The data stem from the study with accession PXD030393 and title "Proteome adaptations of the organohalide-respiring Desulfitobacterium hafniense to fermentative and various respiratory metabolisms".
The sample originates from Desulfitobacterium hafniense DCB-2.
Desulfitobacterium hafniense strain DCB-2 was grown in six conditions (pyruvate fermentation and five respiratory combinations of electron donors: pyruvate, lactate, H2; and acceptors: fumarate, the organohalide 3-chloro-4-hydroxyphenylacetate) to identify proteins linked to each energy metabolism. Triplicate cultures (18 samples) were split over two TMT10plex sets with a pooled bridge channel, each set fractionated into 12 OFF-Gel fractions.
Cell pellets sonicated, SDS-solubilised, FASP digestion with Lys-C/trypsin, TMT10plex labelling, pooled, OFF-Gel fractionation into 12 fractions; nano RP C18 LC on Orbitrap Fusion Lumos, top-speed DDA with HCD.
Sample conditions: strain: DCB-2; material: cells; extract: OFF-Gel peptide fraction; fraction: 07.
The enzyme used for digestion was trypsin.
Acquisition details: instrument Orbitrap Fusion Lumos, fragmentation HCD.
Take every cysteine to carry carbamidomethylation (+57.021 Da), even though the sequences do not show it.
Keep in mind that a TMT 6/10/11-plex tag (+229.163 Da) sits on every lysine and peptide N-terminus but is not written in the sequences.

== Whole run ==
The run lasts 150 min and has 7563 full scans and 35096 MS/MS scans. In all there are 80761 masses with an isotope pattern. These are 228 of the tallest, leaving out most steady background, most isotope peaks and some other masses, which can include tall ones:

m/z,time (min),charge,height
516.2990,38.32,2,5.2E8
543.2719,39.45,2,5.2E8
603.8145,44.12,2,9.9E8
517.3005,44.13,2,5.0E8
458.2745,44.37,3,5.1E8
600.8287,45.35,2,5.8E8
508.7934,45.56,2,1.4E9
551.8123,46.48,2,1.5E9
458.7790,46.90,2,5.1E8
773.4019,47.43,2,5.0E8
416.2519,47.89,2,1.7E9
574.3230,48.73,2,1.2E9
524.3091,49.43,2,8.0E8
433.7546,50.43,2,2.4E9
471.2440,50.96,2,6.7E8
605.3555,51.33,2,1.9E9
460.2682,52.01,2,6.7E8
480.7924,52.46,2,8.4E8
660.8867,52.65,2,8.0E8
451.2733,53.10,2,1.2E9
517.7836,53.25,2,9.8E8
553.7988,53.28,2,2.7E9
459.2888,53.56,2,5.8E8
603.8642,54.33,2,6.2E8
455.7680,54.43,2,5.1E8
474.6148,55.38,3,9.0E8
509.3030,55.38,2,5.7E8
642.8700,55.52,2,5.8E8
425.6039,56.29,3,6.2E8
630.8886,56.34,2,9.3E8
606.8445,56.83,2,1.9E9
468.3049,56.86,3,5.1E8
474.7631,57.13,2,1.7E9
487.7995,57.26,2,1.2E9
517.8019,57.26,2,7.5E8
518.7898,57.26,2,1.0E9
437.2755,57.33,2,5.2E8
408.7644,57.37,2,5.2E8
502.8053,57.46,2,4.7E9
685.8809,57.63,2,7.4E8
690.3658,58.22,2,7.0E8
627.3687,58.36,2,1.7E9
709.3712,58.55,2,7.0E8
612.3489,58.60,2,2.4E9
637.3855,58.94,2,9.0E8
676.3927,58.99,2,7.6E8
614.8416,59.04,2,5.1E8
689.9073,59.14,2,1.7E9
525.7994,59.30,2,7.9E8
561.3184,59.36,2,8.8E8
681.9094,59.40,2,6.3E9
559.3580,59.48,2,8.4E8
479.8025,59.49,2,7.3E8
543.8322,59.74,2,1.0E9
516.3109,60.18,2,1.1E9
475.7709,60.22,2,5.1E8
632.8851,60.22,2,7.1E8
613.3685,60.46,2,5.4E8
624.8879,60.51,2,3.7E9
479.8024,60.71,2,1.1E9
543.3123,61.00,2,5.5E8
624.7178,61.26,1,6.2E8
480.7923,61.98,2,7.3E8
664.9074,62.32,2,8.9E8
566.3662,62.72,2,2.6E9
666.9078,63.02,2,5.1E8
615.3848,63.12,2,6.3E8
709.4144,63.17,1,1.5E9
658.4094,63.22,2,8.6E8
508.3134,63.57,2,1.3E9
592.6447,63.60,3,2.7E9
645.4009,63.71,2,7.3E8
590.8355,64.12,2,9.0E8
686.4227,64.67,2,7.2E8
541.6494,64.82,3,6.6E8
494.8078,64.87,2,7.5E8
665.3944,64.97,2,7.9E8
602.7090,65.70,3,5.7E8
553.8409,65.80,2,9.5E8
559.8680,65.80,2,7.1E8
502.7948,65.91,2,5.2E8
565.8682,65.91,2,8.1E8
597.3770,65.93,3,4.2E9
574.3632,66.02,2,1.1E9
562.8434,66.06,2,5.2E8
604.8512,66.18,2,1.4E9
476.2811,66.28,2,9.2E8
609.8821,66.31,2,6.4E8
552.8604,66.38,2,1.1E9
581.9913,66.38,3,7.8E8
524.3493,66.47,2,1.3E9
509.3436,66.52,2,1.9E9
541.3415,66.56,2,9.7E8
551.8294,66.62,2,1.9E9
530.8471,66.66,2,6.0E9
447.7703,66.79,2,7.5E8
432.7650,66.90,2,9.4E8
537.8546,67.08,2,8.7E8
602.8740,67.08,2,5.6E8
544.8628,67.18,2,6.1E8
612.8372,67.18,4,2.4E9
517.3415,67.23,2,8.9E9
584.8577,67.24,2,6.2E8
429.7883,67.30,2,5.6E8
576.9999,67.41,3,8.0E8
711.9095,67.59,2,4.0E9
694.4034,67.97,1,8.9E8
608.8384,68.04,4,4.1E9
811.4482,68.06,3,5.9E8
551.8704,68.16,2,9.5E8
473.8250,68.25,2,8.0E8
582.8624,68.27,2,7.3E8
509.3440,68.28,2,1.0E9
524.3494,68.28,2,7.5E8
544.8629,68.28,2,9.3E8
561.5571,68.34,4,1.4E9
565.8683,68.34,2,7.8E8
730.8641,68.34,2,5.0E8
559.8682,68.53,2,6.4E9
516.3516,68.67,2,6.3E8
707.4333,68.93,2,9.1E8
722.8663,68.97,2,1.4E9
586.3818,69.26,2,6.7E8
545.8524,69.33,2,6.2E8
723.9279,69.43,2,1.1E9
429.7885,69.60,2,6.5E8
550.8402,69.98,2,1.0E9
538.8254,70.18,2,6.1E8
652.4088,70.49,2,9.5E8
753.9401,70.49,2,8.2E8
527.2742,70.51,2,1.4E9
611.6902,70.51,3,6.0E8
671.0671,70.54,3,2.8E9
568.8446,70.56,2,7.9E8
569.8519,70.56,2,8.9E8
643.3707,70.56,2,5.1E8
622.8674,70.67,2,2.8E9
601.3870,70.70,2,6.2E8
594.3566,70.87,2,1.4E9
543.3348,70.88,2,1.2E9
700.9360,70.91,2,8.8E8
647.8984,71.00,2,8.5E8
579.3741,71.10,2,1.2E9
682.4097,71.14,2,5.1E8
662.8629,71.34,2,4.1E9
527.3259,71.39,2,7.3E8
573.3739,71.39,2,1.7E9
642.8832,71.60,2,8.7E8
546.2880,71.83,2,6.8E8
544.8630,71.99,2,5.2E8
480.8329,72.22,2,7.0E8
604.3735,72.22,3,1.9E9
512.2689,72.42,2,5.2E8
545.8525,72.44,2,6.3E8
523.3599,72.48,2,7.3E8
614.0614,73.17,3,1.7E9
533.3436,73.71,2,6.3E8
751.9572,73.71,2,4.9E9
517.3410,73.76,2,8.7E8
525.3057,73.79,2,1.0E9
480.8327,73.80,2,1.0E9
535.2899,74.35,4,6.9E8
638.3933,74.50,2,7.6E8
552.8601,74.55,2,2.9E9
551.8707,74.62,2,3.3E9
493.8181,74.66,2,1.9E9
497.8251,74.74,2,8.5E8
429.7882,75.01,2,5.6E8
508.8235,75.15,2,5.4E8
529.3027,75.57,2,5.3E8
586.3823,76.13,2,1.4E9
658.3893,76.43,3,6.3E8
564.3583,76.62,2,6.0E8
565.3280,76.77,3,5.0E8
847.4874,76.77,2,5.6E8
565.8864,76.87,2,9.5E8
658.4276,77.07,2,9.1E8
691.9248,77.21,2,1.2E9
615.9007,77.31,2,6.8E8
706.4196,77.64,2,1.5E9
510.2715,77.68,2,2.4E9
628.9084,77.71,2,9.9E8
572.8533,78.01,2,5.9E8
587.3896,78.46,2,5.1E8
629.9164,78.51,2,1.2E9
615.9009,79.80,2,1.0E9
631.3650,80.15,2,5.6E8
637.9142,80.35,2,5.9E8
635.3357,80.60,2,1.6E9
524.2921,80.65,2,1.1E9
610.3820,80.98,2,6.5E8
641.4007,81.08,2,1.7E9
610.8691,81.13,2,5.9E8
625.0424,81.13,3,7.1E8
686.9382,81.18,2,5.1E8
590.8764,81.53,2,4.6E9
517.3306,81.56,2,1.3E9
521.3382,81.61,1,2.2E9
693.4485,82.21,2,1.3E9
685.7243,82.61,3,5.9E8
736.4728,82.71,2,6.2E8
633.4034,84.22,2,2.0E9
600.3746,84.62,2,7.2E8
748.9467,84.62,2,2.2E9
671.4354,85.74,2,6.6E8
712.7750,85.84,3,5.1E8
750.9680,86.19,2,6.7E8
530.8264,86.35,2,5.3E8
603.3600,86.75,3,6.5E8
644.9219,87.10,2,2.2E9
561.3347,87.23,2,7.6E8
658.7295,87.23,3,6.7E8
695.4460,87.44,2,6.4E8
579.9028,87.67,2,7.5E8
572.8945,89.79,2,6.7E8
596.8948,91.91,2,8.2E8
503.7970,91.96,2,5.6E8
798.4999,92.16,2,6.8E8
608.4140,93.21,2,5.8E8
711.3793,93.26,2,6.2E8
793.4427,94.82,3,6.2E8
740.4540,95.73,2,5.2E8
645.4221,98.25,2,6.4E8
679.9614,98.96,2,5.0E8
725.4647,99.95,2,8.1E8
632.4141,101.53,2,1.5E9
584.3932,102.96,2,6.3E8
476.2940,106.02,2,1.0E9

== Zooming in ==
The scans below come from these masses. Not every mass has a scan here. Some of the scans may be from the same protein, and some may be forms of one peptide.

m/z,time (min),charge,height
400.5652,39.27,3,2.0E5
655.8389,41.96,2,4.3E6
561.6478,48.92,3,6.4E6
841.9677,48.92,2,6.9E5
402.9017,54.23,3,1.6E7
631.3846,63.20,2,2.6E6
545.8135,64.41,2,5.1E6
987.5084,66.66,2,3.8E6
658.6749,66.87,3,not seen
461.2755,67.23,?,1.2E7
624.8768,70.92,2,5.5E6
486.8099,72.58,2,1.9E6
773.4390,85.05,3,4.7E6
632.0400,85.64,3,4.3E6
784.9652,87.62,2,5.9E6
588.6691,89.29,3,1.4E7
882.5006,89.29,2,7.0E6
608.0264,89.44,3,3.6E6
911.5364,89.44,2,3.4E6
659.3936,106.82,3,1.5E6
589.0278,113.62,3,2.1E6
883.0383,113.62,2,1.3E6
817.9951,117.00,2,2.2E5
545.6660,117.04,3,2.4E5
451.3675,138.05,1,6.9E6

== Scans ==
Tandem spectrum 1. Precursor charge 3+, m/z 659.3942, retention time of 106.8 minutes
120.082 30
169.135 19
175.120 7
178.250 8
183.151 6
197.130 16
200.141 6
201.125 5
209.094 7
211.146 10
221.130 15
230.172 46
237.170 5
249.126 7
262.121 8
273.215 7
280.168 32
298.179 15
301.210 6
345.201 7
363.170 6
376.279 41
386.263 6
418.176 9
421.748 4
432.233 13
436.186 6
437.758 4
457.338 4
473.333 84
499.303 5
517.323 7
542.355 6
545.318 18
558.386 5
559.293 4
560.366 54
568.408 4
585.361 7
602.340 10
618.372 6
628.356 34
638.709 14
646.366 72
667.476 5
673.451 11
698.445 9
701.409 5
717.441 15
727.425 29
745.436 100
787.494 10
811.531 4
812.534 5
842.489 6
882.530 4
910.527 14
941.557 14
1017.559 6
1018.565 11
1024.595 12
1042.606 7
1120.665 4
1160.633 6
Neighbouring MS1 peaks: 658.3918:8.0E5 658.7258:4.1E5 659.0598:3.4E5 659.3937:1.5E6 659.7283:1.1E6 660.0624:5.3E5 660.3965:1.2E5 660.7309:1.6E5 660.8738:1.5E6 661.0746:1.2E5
Hits:
- DSLTVPVTFNISPK [0.99]
From: Uncharacterized protein (Dhaf_1557, B8FP82)
What each peak is:
| m/z | ion |
|---|---|
| 745.436 | b5 |
| 473.333 | y2 |
| 646.366 | b4 |
| 560.366 | y3 |
| 230.172 | tag ion |
| 376.279 | y1 |
| 628.356 | b4-18 |
| 280.168 | internal TVP-18 |
| 120.082 | immonium F |
| 727.425 | b5-18 |
| 169.135 | internal VP-28 |
| 545.318 | b3 |
| 197.130 | internal VP |
| 221.130 | internal TF-28 |
| 717.441 | a5 |
| 298.179 | internal TVP |
| 941.557 | b7 |
| 432.233 | b2 |
| 1024.595 | b8-18 |
| 673.451 | y4 |
| 787.494 | y5 |
| 262.121 | internal FN |
| 517.323 | a3 |
| 249.126 | internal TF |
| 1042.606 | b8 |
| 345.201 | b1 |
| 618.372 | a4 |
| 363.170 | internal TFN |
| 542.355 | y3-18 |
| 842.489 | b6 |
| 237.170 | y2^2 |
| 201.125 | internal SL |
| 559.293 | internal PVTFN |

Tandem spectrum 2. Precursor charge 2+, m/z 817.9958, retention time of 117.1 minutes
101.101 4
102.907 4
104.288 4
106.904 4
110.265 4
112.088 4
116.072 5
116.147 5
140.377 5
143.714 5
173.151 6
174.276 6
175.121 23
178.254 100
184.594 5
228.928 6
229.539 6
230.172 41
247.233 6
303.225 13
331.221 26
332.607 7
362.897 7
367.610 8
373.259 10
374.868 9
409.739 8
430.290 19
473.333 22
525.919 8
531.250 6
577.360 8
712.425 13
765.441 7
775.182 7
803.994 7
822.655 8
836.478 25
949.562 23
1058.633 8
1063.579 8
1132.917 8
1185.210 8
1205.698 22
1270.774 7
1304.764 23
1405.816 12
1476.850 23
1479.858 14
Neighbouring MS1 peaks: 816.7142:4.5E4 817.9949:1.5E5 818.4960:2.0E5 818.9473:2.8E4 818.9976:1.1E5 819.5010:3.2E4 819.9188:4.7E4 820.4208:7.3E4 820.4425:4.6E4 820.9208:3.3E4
Hits:
- TVFTSAIIAEVVR [0.99]
From: Polar amino acid ABC transporter, inner membrane subunit (Dhaf_1045, B8FZN1)
What each peak is:
| m/z | ion |
|---|---|
| 230.172 | tag ion |
| 331.221 | b1 |
| 836.478 | b6 |
| 1304.764 | y12 |
| 175.121 | y1 |
| 949.562 | b7 |
| 1205.698 | y11 |
| 430.290 | b2 |
| 303.225 | a1 |
| 373.259 | y3 |
| 1058.633 | y10 |
| 577.360 | b3 |
| 765.441 | b5 |
| 112.088 | immonium R-17 |

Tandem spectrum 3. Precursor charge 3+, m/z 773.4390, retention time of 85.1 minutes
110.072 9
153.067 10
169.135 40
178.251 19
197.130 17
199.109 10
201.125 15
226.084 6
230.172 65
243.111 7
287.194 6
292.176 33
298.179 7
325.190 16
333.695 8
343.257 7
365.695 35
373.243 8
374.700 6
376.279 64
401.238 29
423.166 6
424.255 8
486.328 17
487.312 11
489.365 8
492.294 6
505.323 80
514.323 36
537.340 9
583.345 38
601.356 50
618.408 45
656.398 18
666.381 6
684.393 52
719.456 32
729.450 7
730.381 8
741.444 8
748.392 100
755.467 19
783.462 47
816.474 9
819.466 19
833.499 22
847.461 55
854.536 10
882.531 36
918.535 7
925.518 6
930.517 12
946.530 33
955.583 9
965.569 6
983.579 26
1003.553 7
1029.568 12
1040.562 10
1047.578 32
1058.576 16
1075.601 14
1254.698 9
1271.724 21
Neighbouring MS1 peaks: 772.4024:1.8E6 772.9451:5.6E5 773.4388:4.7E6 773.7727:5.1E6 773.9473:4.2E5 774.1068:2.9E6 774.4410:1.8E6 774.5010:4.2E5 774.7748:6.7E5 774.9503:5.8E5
Hits:
- GNLSM[+15.9949]VVTPVQNNTIEK [0.99]
From: Uncharacterized protein (Dhaf_1557, B8FP82)
What each peak is:
| m/z | ion |
|---|---|
| 748.392 | b5 |
| 505.323 | y2 |
| 230.172 | tag ion |
| 376.279 | y1 |
| 847.461 | b6 |
| 684.393 | b5-64 |
| 601.356 | b4 |
| 783.462 | b6-64 |
| 618.408 | y3 |
| 169.135 | internal PV-28 |
| 583.345 | b4-18 |
| 514.323 | b3 |
| 882.531 | b7-64 |
| 946.530 | b7 |
| 719.456 | y4 |
| 1047.578 | b8 |
| 401.238 | b2 |
| 983.579 | b8-64 |
| 833.499 | y5 |
| 1271.724 | y9 |
| 819.466 | a6 |
| 197.130 | internal PV |
| 486.328 | a3 |
| 325.190 | internal PVQ |
| 1058.576 | y7-17 |
| 201.125 | internal LS |
| 1075.601 | y7 |
| 930.517 | y6-17 |
| 1029.568 | b8-18 |
| 487.312 | y2-18 |
| 199.109 | internal TP |
| 1254.698 | y9-17 |
| 816.474 | y5-17 |
| 730.381 | b5-18 |
| 373.243 | a2 |
| 243.111 | internal QN |
| 298.179 | internal VTP |
| 918.535 | a7 |
| 287.194 | b1 |

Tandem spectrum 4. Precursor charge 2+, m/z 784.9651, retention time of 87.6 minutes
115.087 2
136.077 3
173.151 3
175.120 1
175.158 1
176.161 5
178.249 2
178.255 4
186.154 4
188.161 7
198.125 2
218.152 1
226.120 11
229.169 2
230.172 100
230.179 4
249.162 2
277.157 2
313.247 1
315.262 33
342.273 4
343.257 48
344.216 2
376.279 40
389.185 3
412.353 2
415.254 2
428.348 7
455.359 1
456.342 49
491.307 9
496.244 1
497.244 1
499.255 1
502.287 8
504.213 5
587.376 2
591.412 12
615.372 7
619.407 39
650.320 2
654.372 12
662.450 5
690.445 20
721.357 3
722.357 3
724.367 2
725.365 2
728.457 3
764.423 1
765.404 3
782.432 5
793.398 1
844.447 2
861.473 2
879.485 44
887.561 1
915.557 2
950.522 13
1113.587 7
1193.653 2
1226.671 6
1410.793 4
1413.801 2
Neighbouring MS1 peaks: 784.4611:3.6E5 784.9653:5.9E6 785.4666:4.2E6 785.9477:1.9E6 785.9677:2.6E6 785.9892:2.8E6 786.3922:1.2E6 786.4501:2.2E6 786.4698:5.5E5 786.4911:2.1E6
Hits:
- ILYAPQYDK [0.99]
From: Uncharacterized protein (Dhaf_1557, B8FP82)
What each peak is:
| m/z | ion |
|---|---|
| 230.172 | tag ion |
| 456.342 | b2 |
| 343.257 | b1 |
| 879.485 | y5 |
| 376.279 | y1 |
| 619.407 | b3 |
| 315.262 | a1 |
| 690.445 | b4 |
| 950.522 | y6 |
| 654.372 | y3 |
| 591.412 | a3 |
| 226.120 | internal PQ |
| 491.307 | y2 |
| 1113.587 | y7 |
| 428.348 | a2 |
| 1226.671 | y8 |
| 782.432 | y4 |
| 504.213 | internal PQYD |
| 662.450 | a4 |
| 765.404 | y4-17 |
| 136.077 | immonium Y |
| 389.185 | internal PQY |
| 277.157 | internal LY |
| 249.162 | internal LY-28 |
| 1193.653 | b8 |
| 915.557 | b6 |
| 861.473 | y5-18 |
| 198.125 | internal PQ-28 |
| 764.423 | y4-18 |
| 887.561 | a6 |

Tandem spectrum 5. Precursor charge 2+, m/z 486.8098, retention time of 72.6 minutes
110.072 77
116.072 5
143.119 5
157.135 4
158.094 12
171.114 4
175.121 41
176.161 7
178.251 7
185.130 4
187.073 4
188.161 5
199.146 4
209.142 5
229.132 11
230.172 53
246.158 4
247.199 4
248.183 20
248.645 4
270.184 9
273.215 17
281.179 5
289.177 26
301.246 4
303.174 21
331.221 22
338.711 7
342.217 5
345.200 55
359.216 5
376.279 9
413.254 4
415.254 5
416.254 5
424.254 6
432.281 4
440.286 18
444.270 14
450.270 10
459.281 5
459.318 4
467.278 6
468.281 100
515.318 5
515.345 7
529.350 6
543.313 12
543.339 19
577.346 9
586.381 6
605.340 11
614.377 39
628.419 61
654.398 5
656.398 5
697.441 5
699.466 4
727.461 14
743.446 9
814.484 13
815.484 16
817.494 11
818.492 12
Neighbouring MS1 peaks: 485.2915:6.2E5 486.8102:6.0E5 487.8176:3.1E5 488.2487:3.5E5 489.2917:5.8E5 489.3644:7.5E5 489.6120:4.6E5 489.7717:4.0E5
Hits:
- N[+0.9840]VVALAR [0.99]
From: Nucleoside diphosphate kinase (ndk, B8FZD1)
What each peak is:
| m/z | ion |
|---|---|
| 628.419 | y6 |
| 345.200 | b1 |
| 230.172 | tag ion |
| 175.121 | y1 |
| 614.377 | b4 |
| 543.339 | b3 |
| 444.270 | b2 |
| 727.461 | b5 |
| 158.094 | y1-17 |
| 229.132 | y2-17 |
| 270.184 | internal VVA |
| 515.345 | a3 |
| 529.350 | y5 |
| 586.381 | a4 |
| 342.217 | y3-17 |
| 246.158 | y2 |
| 699.466 | a5 |
| 413.254 | y4-17 |

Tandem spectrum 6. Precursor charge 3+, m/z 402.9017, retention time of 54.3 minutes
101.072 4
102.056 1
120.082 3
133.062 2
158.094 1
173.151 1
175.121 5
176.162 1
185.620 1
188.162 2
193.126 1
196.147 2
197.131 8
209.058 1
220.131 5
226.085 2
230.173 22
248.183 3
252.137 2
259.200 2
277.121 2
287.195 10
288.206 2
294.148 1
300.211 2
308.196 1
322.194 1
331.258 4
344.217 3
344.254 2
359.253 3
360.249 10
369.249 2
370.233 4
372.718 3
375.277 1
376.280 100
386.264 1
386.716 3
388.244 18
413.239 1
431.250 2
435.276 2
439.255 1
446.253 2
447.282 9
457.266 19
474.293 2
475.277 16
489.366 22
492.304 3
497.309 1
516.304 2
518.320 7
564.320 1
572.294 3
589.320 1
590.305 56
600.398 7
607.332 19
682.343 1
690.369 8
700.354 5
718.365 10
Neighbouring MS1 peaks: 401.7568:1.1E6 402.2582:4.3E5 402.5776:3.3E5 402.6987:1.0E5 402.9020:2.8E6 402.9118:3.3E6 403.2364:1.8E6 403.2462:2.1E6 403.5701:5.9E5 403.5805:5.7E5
Hits:
- RQEEFLR [0.90]
From: RNA polymerase, sigma 54 subunit, RpoN (Dhaf_4719, B8FXW3)
What each peak is:
| m/z | ion |
|---|---|
| 230.173 | tag ion |
| 175.121 | y1 |
| 101.072 | immonium Q |
| 386.716 | b4^2 |
| 120.082 | immonium F |
| 435.276 | y3 |
| 288.206 | y2 |
| 564.320 | y4 |
| 497.309 | b2-17 |
| 322.194 | b3^2 |
| 158.094 | y1-17 |
| 102.056 | immonium E |

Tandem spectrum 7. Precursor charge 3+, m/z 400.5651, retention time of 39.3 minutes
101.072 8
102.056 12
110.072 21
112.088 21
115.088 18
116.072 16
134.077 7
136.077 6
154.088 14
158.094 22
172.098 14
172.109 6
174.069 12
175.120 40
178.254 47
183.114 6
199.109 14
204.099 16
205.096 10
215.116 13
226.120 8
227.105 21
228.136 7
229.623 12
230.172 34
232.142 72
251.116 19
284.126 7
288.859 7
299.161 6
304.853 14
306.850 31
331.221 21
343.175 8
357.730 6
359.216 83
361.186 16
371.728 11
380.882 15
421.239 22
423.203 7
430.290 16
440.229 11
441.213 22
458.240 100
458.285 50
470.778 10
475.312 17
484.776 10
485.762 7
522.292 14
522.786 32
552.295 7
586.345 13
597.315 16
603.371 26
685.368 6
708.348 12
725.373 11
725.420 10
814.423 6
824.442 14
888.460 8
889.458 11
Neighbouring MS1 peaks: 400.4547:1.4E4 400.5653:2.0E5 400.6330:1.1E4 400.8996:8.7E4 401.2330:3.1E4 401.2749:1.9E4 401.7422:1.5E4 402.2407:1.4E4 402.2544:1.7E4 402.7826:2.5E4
Hits:
- EVQRPEGR [0.99]
From: Membrane protein YkvI (Dhaf_4945, B8G0K2)
What each peak is:
| m/z | ion |
|---|---|
| 458.240 | y4 |
| 359.216 | b1 |
| 232.142 | y2 |
| 458.285 | b2 |
| 175.120 | y1 |
| 230.172 | tag ion |
| 158.094 | y1-17 |
| 441.213 | y4-17 |
| 421.239 | y7^2 |
| 227.105 | internal PE |
| 112.088 | immonium R-17 |
| 331.221 | a1 |
| 430.290 | a2 |
| 597.315 | y5-17 |
| 361.186 | y3 |
| 199.109 | internal PE-28 |
| 824.442 | y7-17 |
| 586.345 | b3 |
| 215.116 | y2-17 |
| 102.056 | immonium E |
| 229.623 | y4^2 |
| 725.373 | y6-17 |
| 440.229 | y4-18 |
| 371.728 | b4^2 |
| 725.420 | b4-17 |
| 484.776 | b6^2 |
| 101.072 | immonium Q |
| 343.175 | y3-18 |
| 284.126 | internal PEG |
| 228.136 | internal VQ |
| 299.161 | y5-17^2 |

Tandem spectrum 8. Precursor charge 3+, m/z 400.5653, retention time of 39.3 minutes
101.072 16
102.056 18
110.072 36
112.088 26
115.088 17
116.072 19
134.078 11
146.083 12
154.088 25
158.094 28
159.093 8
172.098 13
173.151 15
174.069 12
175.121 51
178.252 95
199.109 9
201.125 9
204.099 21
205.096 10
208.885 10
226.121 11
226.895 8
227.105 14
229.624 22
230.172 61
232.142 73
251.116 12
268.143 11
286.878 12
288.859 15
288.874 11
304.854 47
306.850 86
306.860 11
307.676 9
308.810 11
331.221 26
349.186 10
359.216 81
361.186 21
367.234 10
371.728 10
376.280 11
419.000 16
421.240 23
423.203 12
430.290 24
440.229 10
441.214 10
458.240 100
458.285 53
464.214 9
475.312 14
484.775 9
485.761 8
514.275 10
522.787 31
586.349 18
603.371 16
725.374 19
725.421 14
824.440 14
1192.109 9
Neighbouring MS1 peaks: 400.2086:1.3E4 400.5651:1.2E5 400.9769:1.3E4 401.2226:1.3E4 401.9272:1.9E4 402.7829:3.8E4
The same precursor as scan 7 and at about the same time. The peaks in common include that scan's b4^2, b6^2, y1, y2, y3, y4, y4^2 and y7^2.
Hits:
- EVQRPEGR [0.99]
From: Membrane protein YkvI (Dhaf_4945, B8G0K2)
What each peak is:
| m/z | ion |
|---|---|
| 458.240 | y4 |
| 359.216 | b1 |
| 232.142 | y2 |
| 230.172 | tag ion |
| 458.285 | b2 |
| 175.121 | y1 |
| 158.094 | y1-17 |
| 112.088 | immonium R-17 |
| 331.221 | a1 |
| 430.290 | a2 |
| 421.240 | y7^2 |
| 229.624 | y4^2 |
| 361.186 | y3 |
| 725.374 | y6-17 |
| 102.056 | immonium E |
| 586.349 | b3 |
| 101.072 | immonium Q |
| 725.421 | b4-17 |
| 227.105 | internal PE |
| 824.440 | y7-17 |
| 440.229 | y4-18 |
| 371.728 | b4^2 |
| 441.214 | y4-17 |
| 484.775 | b6^2 |
| 199.109 | internal PE-28 |
| 307.676 | y5^2 |

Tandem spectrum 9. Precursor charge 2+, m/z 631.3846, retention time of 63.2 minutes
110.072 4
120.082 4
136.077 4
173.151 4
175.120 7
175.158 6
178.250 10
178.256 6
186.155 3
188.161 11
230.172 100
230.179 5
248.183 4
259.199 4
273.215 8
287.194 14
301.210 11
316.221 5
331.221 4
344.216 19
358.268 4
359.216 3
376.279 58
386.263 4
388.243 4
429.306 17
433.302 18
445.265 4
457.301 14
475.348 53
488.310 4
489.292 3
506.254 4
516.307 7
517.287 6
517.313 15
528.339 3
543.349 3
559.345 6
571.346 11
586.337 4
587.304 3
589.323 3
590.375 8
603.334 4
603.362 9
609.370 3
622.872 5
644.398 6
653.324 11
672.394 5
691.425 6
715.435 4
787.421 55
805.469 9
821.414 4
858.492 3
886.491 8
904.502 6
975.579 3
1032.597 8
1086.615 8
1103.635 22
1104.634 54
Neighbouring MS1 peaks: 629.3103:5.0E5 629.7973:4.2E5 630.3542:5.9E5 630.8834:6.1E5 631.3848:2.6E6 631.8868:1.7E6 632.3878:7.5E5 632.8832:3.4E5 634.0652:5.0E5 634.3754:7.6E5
Hits:
- GGLNSIDK [0.60]
From: Polar amino acid ABC transporter, inner membrane subunit (Dhaf_1045, B8FZN1), if the peptide is right
What each peak is:
| m/z | ion |
|---|---|
| 230.172 | tag ion |
| 376.279 | y1 |
| 344.216 | b2 |
| 429.306 | a3 |
| 457.301 | b3 |
| 287.194 | b1 |
| 571.346 | b4 |
| 805.469 | y5 |
| 886.491 | b7 |
| 691.425 | y4 |
| 622.872 | precursor-17^2 |
| 316.221 | a2 |
| 358.268 | y1-18 |
| 259.199 | a1 |
| 858.492 | a7 |
| 975.579 | y7 |
| 543.349 | a4 |

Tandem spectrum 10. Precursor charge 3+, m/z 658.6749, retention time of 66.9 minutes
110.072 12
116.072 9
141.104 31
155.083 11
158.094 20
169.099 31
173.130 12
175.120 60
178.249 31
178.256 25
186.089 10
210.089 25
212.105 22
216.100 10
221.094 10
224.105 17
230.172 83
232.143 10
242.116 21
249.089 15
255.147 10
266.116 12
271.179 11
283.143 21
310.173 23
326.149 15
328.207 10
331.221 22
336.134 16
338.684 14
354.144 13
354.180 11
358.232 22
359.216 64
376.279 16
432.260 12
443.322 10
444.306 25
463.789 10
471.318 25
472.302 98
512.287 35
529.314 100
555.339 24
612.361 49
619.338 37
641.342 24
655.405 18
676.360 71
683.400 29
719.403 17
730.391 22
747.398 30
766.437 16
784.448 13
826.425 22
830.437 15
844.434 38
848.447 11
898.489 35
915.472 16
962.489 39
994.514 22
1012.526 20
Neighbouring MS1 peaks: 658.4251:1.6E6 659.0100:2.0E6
Hits: unassigned

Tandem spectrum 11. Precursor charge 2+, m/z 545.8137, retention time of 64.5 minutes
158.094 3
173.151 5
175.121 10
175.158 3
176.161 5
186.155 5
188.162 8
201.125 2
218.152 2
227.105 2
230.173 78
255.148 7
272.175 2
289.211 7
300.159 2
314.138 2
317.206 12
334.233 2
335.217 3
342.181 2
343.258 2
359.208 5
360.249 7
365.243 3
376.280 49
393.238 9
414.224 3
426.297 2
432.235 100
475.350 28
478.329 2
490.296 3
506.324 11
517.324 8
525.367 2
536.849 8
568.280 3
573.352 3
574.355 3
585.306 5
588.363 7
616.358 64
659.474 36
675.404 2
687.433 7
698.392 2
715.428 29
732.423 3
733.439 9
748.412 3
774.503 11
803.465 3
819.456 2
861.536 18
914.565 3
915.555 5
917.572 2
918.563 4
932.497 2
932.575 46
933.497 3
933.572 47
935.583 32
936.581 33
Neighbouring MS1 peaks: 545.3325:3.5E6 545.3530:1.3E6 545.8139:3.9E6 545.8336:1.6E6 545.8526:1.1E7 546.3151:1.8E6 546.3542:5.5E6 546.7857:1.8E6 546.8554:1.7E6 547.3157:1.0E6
Hits:
- YIPESPR [0.90]
From: Major facilitator superfamily MFS_1 (Dhaf_1482, B8FP09)
What each peak is:
| m/z | ion |
|---|---|
| 230.173 | tag ion |
| 506.324 | b2 |
| 175.121 | y1 |
| 393.238 | b1 |
| 255.148 | y2-17 |
| 585.306 | y5 |
| 359.208 | y3 |
| 158.094 | y1-17 |
| 732.423 | b4 |
| 365.243 | a1 |
| 568.280 | y5-17 |
| 478.329 | a2 |
| 272.175 | y2 |
| 342.181 | y3-17 |
| 698.392 | y6 |
| 819.456 | b5 |

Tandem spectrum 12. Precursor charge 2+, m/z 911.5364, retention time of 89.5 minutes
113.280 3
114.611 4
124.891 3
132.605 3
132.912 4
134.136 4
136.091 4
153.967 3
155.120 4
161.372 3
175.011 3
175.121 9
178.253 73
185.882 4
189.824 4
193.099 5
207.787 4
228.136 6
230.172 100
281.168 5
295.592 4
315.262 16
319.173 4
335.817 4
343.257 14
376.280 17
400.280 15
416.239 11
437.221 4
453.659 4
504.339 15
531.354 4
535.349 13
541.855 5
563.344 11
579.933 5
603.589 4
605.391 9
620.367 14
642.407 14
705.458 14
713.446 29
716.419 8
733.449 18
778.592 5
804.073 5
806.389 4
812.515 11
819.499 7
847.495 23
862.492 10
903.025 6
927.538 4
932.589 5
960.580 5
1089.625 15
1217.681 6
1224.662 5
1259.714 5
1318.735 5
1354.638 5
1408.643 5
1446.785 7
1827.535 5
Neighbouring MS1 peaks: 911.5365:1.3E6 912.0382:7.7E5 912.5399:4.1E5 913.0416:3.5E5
Hits:
- IGYGLNLEQTQK [0.99]
From: RNA polymerase, sigma 54 subunit, RpoN (Dhaf_4719, B8FXW3)
What each peak is:
| m/z | ion |
|---|---|
| 230.172 | tag ion |
| 847.495 | b6 |
| 733.449 | b5 |
| 376.280 | y1 |
| 315.262 | a1 |
| 504.339 | y2 |
| 400.280 | b2 |
| 1089.625 | b8 |
| 343.257 | b1 |
| 705.458 | a5 |
| 620.367 | b4 |
| 535.349 | a3 |
| 563.344 | b3 |
| 862.492 | y5 |
| 605.391 | y3 |
| 716.419 | y4-17 |
| 819.499 | a6 |
| 1446.785 | b11 |
| 903.025 | precursor-17^2 |
| 1217.681 | b9 |
| 960.580 | b7 |
| 932.589 | a7 |
| 1318.735 | b10 |

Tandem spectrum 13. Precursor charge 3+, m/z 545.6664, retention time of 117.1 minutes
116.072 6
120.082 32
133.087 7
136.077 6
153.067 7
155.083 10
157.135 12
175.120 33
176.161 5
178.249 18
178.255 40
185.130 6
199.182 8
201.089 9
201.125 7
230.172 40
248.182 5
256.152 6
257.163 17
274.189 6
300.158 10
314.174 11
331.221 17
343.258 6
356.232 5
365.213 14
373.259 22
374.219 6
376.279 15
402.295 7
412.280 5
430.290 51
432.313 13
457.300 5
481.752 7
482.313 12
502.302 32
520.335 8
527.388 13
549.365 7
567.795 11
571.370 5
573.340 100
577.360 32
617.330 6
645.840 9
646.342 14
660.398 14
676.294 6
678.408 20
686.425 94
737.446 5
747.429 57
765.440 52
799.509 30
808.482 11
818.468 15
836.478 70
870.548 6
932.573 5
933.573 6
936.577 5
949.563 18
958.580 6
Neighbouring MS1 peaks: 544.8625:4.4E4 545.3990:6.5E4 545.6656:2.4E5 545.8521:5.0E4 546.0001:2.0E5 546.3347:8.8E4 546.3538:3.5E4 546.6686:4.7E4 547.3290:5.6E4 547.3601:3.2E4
The same neutral mass as scan 2, in a different charge state and at about the same time. Shared peaks include scan 2's b1, b2, b3, b5, b6, b7, y1 and y3.
Hits:
- TVFTSAIIAEVVR [0.99]
From: Polar amino acid ABC transporter, inner membrane subunit (Dhaf_1045, B8FZN1)
What each peak is:
| m/z | ion |
|---|---|
| 573.340 | y5 |
| 686.425 | y6 |
| 836.478 | b6 |
| 747.429 | b5-18 |
| 765.440 | b5 |
| 430.290 | b2 |
| 230.172 | tag ion |
| 175.120 | y1 |
| 502.302 | y4 |
| 120.082 | immonium F |
| 577.360 | b3 |
| 799.509 | y7 |
| 373.259 | y3 |
| 678.408 | b4 |
| 949.563 | b7 |
| 331.221 | b1 |
| 257.163 | y2-17 |
| 818.468 | b6-18 |
| 660.398 | b4-18 |
| 157.135 | internal AI-28 |
| 314.174 | internal IAE |
| 808.482 | a6 |
| 300.158 | internal AEV |
| 201.089 | internal AE |
| 402.295 | a2 |
| 549.365 | a3 |
| 870.548 | y8 |
| 185.130 | internal AI |
| 274.189 | y2 |
| 356.232 | y3-17 |
| 737.446 | a5 |
| 412.280 | b2-18 |

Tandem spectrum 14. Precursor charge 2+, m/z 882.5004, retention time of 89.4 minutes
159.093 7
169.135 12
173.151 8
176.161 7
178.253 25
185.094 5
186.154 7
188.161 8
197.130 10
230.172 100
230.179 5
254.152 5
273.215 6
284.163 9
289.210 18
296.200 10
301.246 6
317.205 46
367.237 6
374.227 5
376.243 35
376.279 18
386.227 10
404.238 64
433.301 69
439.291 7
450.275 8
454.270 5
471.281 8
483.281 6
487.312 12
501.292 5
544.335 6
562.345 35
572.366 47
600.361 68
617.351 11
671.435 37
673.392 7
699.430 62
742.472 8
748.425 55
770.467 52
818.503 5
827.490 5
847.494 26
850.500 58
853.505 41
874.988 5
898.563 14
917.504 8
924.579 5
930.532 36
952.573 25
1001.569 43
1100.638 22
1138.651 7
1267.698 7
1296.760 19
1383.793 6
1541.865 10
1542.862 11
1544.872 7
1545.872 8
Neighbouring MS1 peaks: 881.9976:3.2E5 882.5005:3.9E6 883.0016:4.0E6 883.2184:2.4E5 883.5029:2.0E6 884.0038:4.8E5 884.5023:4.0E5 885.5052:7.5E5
Hits:
- SSPVVAM[+15.9949]VWEGK [0.99]
From: Nucleoside diphosphate kinase (ndk, B8FZD1)
What each peak is:
| m/z | ion |
|---|---|
| 230.172 | tag ion |
| 433.301 | y2 |
| 600.361 | b4 |
| 404.238 | b2 |
| 699.430 | b5 |
| 850.500 | precursor-64^2 |
| 748.425 | y4 |
| 770.467 | b6 |
| 572.366 | a4 |
| 317.205 | b1 |
| 1001.569 | y7-64 |
| 853.505 | b7-64 |
| 671.435 | a5 |
| 930.532 | y6-64 |
| 562.345 | y3 |
| 376.243 | a2 |
| 847.494 | y5 |
| 952.573 | b8-64 |
| 1100.638 | y8-64 |
| 1296.760 | y10-64 |
| 289.210 | a1 |
| 376.279 | y1 |
| 169.135 | internal PV-28 |
| 296.200 | internal PVV |
| 386.227 | b2-18 |
| 197.130 | internal PV |
| 284.163 | internal SPV |
| 742.472 | a6 |
| 917.504 | b7 |
| 1138.651 | b9-64 |
| 1267.698 | b10-64 |
| 159.093 | immonium W |
| 367.237 | internal PVVA |
| 483.281 | b3-18 |
| 1383.793 | y11-64 |
| 544.335 | y3-18 |
| 501.292 | b3 |
| 185.094 | internal SP |

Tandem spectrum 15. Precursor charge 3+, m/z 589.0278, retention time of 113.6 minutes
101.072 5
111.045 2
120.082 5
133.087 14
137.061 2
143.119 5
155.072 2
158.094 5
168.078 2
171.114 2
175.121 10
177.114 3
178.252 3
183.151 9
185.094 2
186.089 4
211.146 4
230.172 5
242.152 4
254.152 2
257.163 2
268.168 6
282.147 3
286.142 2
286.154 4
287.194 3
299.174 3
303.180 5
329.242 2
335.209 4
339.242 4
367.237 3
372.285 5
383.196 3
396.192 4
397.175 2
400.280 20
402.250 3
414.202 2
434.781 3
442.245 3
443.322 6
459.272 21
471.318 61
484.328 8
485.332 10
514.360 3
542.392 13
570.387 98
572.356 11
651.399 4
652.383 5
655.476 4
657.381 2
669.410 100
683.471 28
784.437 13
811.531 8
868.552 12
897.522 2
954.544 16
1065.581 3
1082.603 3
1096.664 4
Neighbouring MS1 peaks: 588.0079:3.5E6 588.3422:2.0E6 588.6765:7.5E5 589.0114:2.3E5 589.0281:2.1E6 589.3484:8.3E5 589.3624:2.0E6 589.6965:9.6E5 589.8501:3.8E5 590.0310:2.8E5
Hits:
- GLAVIQGLDPLGVGAR [0.99]
From: RNA polymerase, sigma 54 subunit, RpoN (Dhaf_4719, B8FXW3)
What each peak is:
| m/z | ion |
|---|---|
| 669.410 | y7 |
| 570.387 | b4 |
| 471.318 | b3 |
| 683.471 | b5 |
| 459.272 | y5 |
| 400.280 | b2 |
| 954.544 | y10 |
| 542.392 | a4 |
| 784.437 | y8 |
| 868.552 | b7 |
| 572.356 | y6 |
| 175.121 | y1 |
| 183.151 | internal PL-28 |
| 811.531 | b6 |
| 268.168 | internal PLG |
| 443.322 | a3 |
| 303.180 | y3 |
| 372.285 | a2 |
| 652.383 | y7-17 |
| 101.072 | immonium Q |
| 158.094 | y1-17 |
| 230.172 | tag ion |
| 143.119 | internal AV-28 |
| 286.154 | y3-17 |
| 242.152 | internal IQ |
| 211.146 | internal PL |
| 335.209 | y7^2 |
| 186.089 | internal QG |
| 655.476 | a5 |
| 1096.664 | b9 |
| 299.174 | internal IQG |
| 1082.603 | y11 |
| 1065.581 | y11-17 |
| 442.245 | y5-17 |
| 383.196 | internal GLDP |
| 287.194 | b1 |
| 402.250 | y4 |
| 367.237 | internal PLGV |
| 171.114 | internal AV |
| 414.202 | internal QGLD |
| 286.142 | internal GLD |
| 897.522 | y9 |

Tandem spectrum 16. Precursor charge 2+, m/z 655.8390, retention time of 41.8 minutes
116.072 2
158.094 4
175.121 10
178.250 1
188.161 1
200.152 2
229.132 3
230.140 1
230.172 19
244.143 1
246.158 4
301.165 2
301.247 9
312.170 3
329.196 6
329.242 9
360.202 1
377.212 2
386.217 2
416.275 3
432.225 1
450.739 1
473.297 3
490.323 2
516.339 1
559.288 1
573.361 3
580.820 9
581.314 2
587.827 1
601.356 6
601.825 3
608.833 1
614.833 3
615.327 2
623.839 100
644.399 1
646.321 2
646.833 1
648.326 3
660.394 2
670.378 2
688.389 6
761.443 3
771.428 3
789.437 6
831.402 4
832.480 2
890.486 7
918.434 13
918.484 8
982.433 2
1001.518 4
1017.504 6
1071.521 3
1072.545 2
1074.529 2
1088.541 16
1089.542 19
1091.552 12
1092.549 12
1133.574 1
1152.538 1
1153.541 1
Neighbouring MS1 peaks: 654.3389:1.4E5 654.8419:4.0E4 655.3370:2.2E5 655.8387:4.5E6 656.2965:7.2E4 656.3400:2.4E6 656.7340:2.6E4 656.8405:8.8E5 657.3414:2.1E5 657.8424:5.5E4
Hits:
- VSGQSTEM[+15.9949]AR [0.99]
From: Uncharacterized protein (Dhaf_1557, B8FP82)
What each peak is:
| m/z | ion |
|---|---|
| 623.839 | precursor-64^2 |
| 230.172 | tag ion |
| 918.434 | y9-64 |
| 175.121 | y1 |
| 301.247 | a1 |
| 329.242 | b1 |
| 918.484 | b7 |
| 890.486 | a7 |
| 601.356 | b4 |
| 329.196 | y3-64 |
| 789.437 | b6 |
| 688.389 | b5 |
| 246.158 | y2 |
| 1001.518 | b8-64 |
| 831.402 | y8-64 |
| 158.094 | y1-17 |
| 416.275 | b2 |
| 771.428 | b6-18 |
| 473.297 | b3 |
| 573.361 | a4 |
| 229.132 | y2-17 |
| 761.443 | a6 |
| 660.394 | a5 |
| 670.378 | b5-18 |
| 982.433 | y9 |
| 646.321 | y6-64 |
| 559.288 | y5-64 |
| 646.833 | precursor-18^2 |

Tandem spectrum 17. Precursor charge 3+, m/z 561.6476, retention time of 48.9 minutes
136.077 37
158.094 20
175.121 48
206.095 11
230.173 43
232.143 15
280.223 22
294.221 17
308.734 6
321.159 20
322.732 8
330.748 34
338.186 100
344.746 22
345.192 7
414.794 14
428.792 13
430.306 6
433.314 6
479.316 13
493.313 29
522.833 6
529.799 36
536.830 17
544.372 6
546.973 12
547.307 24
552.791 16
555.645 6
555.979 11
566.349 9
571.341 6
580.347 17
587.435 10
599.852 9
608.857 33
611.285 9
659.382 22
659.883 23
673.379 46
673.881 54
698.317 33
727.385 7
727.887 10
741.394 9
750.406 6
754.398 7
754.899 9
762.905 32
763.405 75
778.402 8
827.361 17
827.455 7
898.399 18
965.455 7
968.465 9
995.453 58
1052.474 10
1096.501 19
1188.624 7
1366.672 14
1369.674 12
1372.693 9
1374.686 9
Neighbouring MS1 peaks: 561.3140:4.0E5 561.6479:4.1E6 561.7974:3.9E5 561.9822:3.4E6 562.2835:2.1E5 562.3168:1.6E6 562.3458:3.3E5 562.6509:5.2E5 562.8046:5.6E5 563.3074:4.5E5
Hits:
- KTPAESSGEYR [0.99]
From: Uncharacterized protein (Dhaf_1557, B8FP82)
What each peak is:
| m/z | ion |
|---|---|
| 338.186 | y2 |
| 995.453 | y9 |
| 673.881 | b9^2 13C |
| 175.121 | y1 |
| 673.379 | b9^2 |
| 230.173 | tag ion |
| 136.077 | immonium Y |
| 698.317 | y6 |
| 608.857 | b8^2 |
| 493.313 | b5^2 |
| 344.746 | b2^2 |
| 158.094 | y1-17 |
| 321.159 | y2-17 |
| 1096.501 | y10 |
| 898.399 | y8 |
| 294.221 | b1^2 |
| 827.361 | y7 |
| 536.830 | b6^2 |
| 580.347 | b7^2 |
| 428.792 | b4^2 |
| 555.979 | precursor-18^3 13C |
| 587.435 | b1 |
| 611.285 | y5 |
| 599.852 | b8-18^2 |
| 571.341 | b7-18^2 |
| 555.645 | precursor-18^3 |

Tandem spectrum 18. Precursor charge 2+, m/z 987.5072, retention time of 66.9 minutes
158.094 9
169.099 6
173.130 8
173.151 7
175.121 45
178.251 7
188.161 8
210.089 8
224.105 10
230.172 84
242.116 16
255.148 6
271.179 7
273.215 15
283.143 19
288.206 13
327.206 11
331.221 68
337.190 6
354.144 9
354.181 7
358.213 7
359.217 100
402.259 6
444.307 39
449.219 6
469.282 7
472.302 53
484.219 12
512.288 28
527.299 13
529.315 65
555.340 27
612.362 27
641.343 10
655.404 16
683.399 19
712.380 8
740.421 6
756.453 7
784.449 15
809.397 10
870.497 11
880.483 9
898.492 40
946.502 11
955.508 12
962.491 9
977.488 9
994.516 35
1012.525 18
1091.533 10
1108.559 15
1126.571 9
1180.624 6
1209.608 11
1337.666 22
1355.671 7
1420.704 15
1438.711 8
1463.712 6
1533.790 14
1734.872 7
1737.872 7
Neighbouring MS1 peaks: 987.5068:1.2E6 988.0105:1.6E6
Hits:
- ELM[+15.9949]GATNP[+15.9949]ANANPGSIR [0.65]
From: Nucleoside diphosphate kinase (ndk, B8FZD1), if the peptide is right
What each peak is:
| m/z | ion |
|---|---|
| 359.217 | b1 |
| 230.172 | tag ion |
| 331.221 | a1 |
| 529.315 | y5 |
| 472.302 | b2 |
| 175.121 | y1 |
| 898.492 | b7-64 |
| 444.307 | a2 |
| 994.516 | y10-18 |
| 512.288 | y5-17 |
| 612.362 | b4-64 |
| 555.340 | b3-64 |
| 1337.666 | y14-18 |
| 283.143 | internal ANP |
| 683.399 | b5-64 |
| 1012.525 | y10 |
| 242.116 | internal PGS |
| 1108.559 | y11-18 |
| 784.449 | b6-64 |
| 288.206 | y2 |
| 484.219 | internal P[+15.9949]ANAN |
| 955.508 | precursor-64^2 |
| 1209.608 | y12-18 |
| 224.105 | internal PGS-18 |
| 158.094 | y1-17 |
| 962.491 | b7 |
| 1126.571 | y11 |
| 1438.711 | y15-64 |
| 358.213 | y3-17 |
| 271.179 | y2-17 |
| 1355.671 | y14 |

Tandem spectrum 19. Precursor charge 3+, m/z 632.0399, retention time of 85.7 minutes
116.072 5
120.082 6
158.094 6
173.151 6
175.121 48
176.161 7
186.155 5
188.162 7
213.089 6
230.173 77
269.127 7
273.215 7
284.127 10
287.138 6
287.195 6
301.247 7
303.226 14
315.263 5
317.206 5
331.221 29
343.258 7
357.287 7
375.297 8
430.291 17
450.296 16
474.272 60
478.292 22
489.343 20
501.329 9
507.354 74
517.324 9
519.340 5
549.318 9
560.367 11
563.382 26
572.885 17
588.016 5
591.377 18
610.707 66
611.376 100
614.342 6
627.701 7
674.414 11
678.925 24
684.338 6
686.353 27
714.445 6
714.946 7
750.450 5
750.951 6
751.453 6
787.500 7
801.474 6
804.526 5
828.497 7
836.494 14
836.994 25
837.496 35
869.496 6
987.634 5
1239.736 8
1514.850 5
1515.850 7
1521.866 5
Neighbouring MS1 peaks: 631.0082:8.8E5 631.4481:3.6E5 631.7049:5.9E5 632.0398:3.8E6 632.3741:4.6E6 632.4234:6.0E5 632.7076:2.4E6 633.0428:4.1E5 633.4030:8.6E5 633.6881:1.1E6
Hits:
- TFIM[+15.9949]LKPDAVQ[+0.9840]R [0.98]
From: Nucleoside diphosphate kinase (ndk, B8FZD1)
What each peak is:
| m/z | ion |
|---|---|
| 230.173 | tag ion |
| 610.707 | precursor-64^3 |
| 474.272 | y4 |
| 175.121 | y1 |
| 331.221 | b1 |
| 686.353 | y6 |
| 563.382 | a3 |
| 478.292 | b2 |
| 591.377 | b3 |
| 450.296 | a2 |
| 303.226 | a1 |
| 674.414 | b4-64 |
| 284.127 | internal PDA |
| 1239.736 | y9-64 |
| 787.500 | b5-64 |
| 287.138 | y2-17 |
| 158.094 | y1-17 |
| 120.082 | immonium F |

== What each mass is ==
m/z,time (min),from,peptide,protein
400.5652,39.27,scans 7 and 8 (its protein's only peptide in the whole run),EVQRPEGR,Membrane protein YkvI (B8G0K2) (rests on one peptide)
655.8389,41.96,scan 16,VSGQSTEM[+15.9949]AR,Uncharacterized protein (B8FP82)
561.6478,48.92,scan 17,KTPAESSGEYR,Uncharacterized protein (B8FP82)
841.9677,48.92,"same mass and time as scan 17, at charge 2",KTPAESSGEYR,Uncharacterized protein (B8FP82)
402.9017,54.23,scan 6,RQEEFLR,"RNA polymerase, sigma 54 subunit, RpoN (B8FXW3)"
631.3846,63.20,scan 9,GGLNSIDK (uncertain),"Polar amino acid ABC transporter, inner membrane subunit (B8FZN1), if the peptide is right"
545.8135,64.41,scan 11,YIPESPR,Major facilitator superfamily MFS_1 (B8FP09)
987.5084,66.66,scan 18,ELM[+15.9949]GATNP[+15.9949]ANANPGSIR (uncertain),"ndk, if the peptide is right"
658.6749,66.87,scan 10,unassigned,-
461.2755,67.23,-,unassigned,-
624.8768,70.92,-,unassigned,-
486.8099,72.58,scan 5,N[+0.9840]VVALAR,ndk
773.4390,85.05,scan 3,GNLSM[+15.9949]VVTPVQNNTIEK,Uncharacterized protein (B8FP82)
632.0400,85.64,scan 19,TFIM[+15.9949]LKPDAVQ[+0.9840]R,ndk
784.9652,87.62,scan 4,ILYAPQYDK,Uncharacterized protein (B8FP82)
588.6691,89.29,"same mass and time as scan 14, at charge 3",SSPVVAM[+15.9949]VWEGK,ndk
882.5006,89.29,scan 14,SSPVVAM[+15.9949]VWEGK,ndk
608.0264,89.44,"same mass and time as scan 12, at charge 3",IGYGLNLEQTQK,"RNA polymerase, sigma 54 subunit, RpoN (B8FXW3)"
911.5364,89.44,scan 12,IGYGLNLEQTQK,"RNA polymerase, sigma 54 subunit, RpoN (B8FXW3)"
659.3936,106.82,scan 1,DSLTVPVTFNISPK,Uncharacterized protein (B8FP82)
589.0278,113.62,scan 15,GLAVIQGLDPLGVGAR,"RNA polymerase, sigma 54 subunit, RpoN (B8FXW3)"
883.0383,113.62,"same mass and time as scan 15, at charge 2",GLAVIQGLDPLGVGAR,"RNA polymerase, sigma 54 subunit, RpoN (B8FXW3)"
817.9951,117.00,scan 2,TVFTSAIIAEVVR,"Polar amino acid ABC transporter, inner membrane subunit (B8FZN1)"
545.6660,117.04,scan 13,TVFTSAIIAEVVR,"Polar amino acid ABC transporter, inner membrane subunit (B8FZN1)"
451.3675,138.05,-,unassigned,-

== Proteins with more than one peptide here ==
- Scans 1, 3, 4, 16 and 17: 5 peptides of Uncharacterized protein (Dhaf_1557, B8FP82). These scans cover residues 80-93, 105-114, 176-186, 189-205 and 293-301 of its 303 residues.
- Scans 5, 14 and 19: 3 peptides of Nucleoside diphosphate kinase (ndk, B8FZD1). These scans cover residues 4-15 and 67-85 of its 149 residues. Scan 18 may belong here too.
- Scans 6, 12 and 15: 3 peptides of RNA polymerase, sigma 54 subunit, RpoN (Dhaf_4719, B8FXW3). These scans cover residues 3-14, 174-189 and 343-349 of its 467 residues.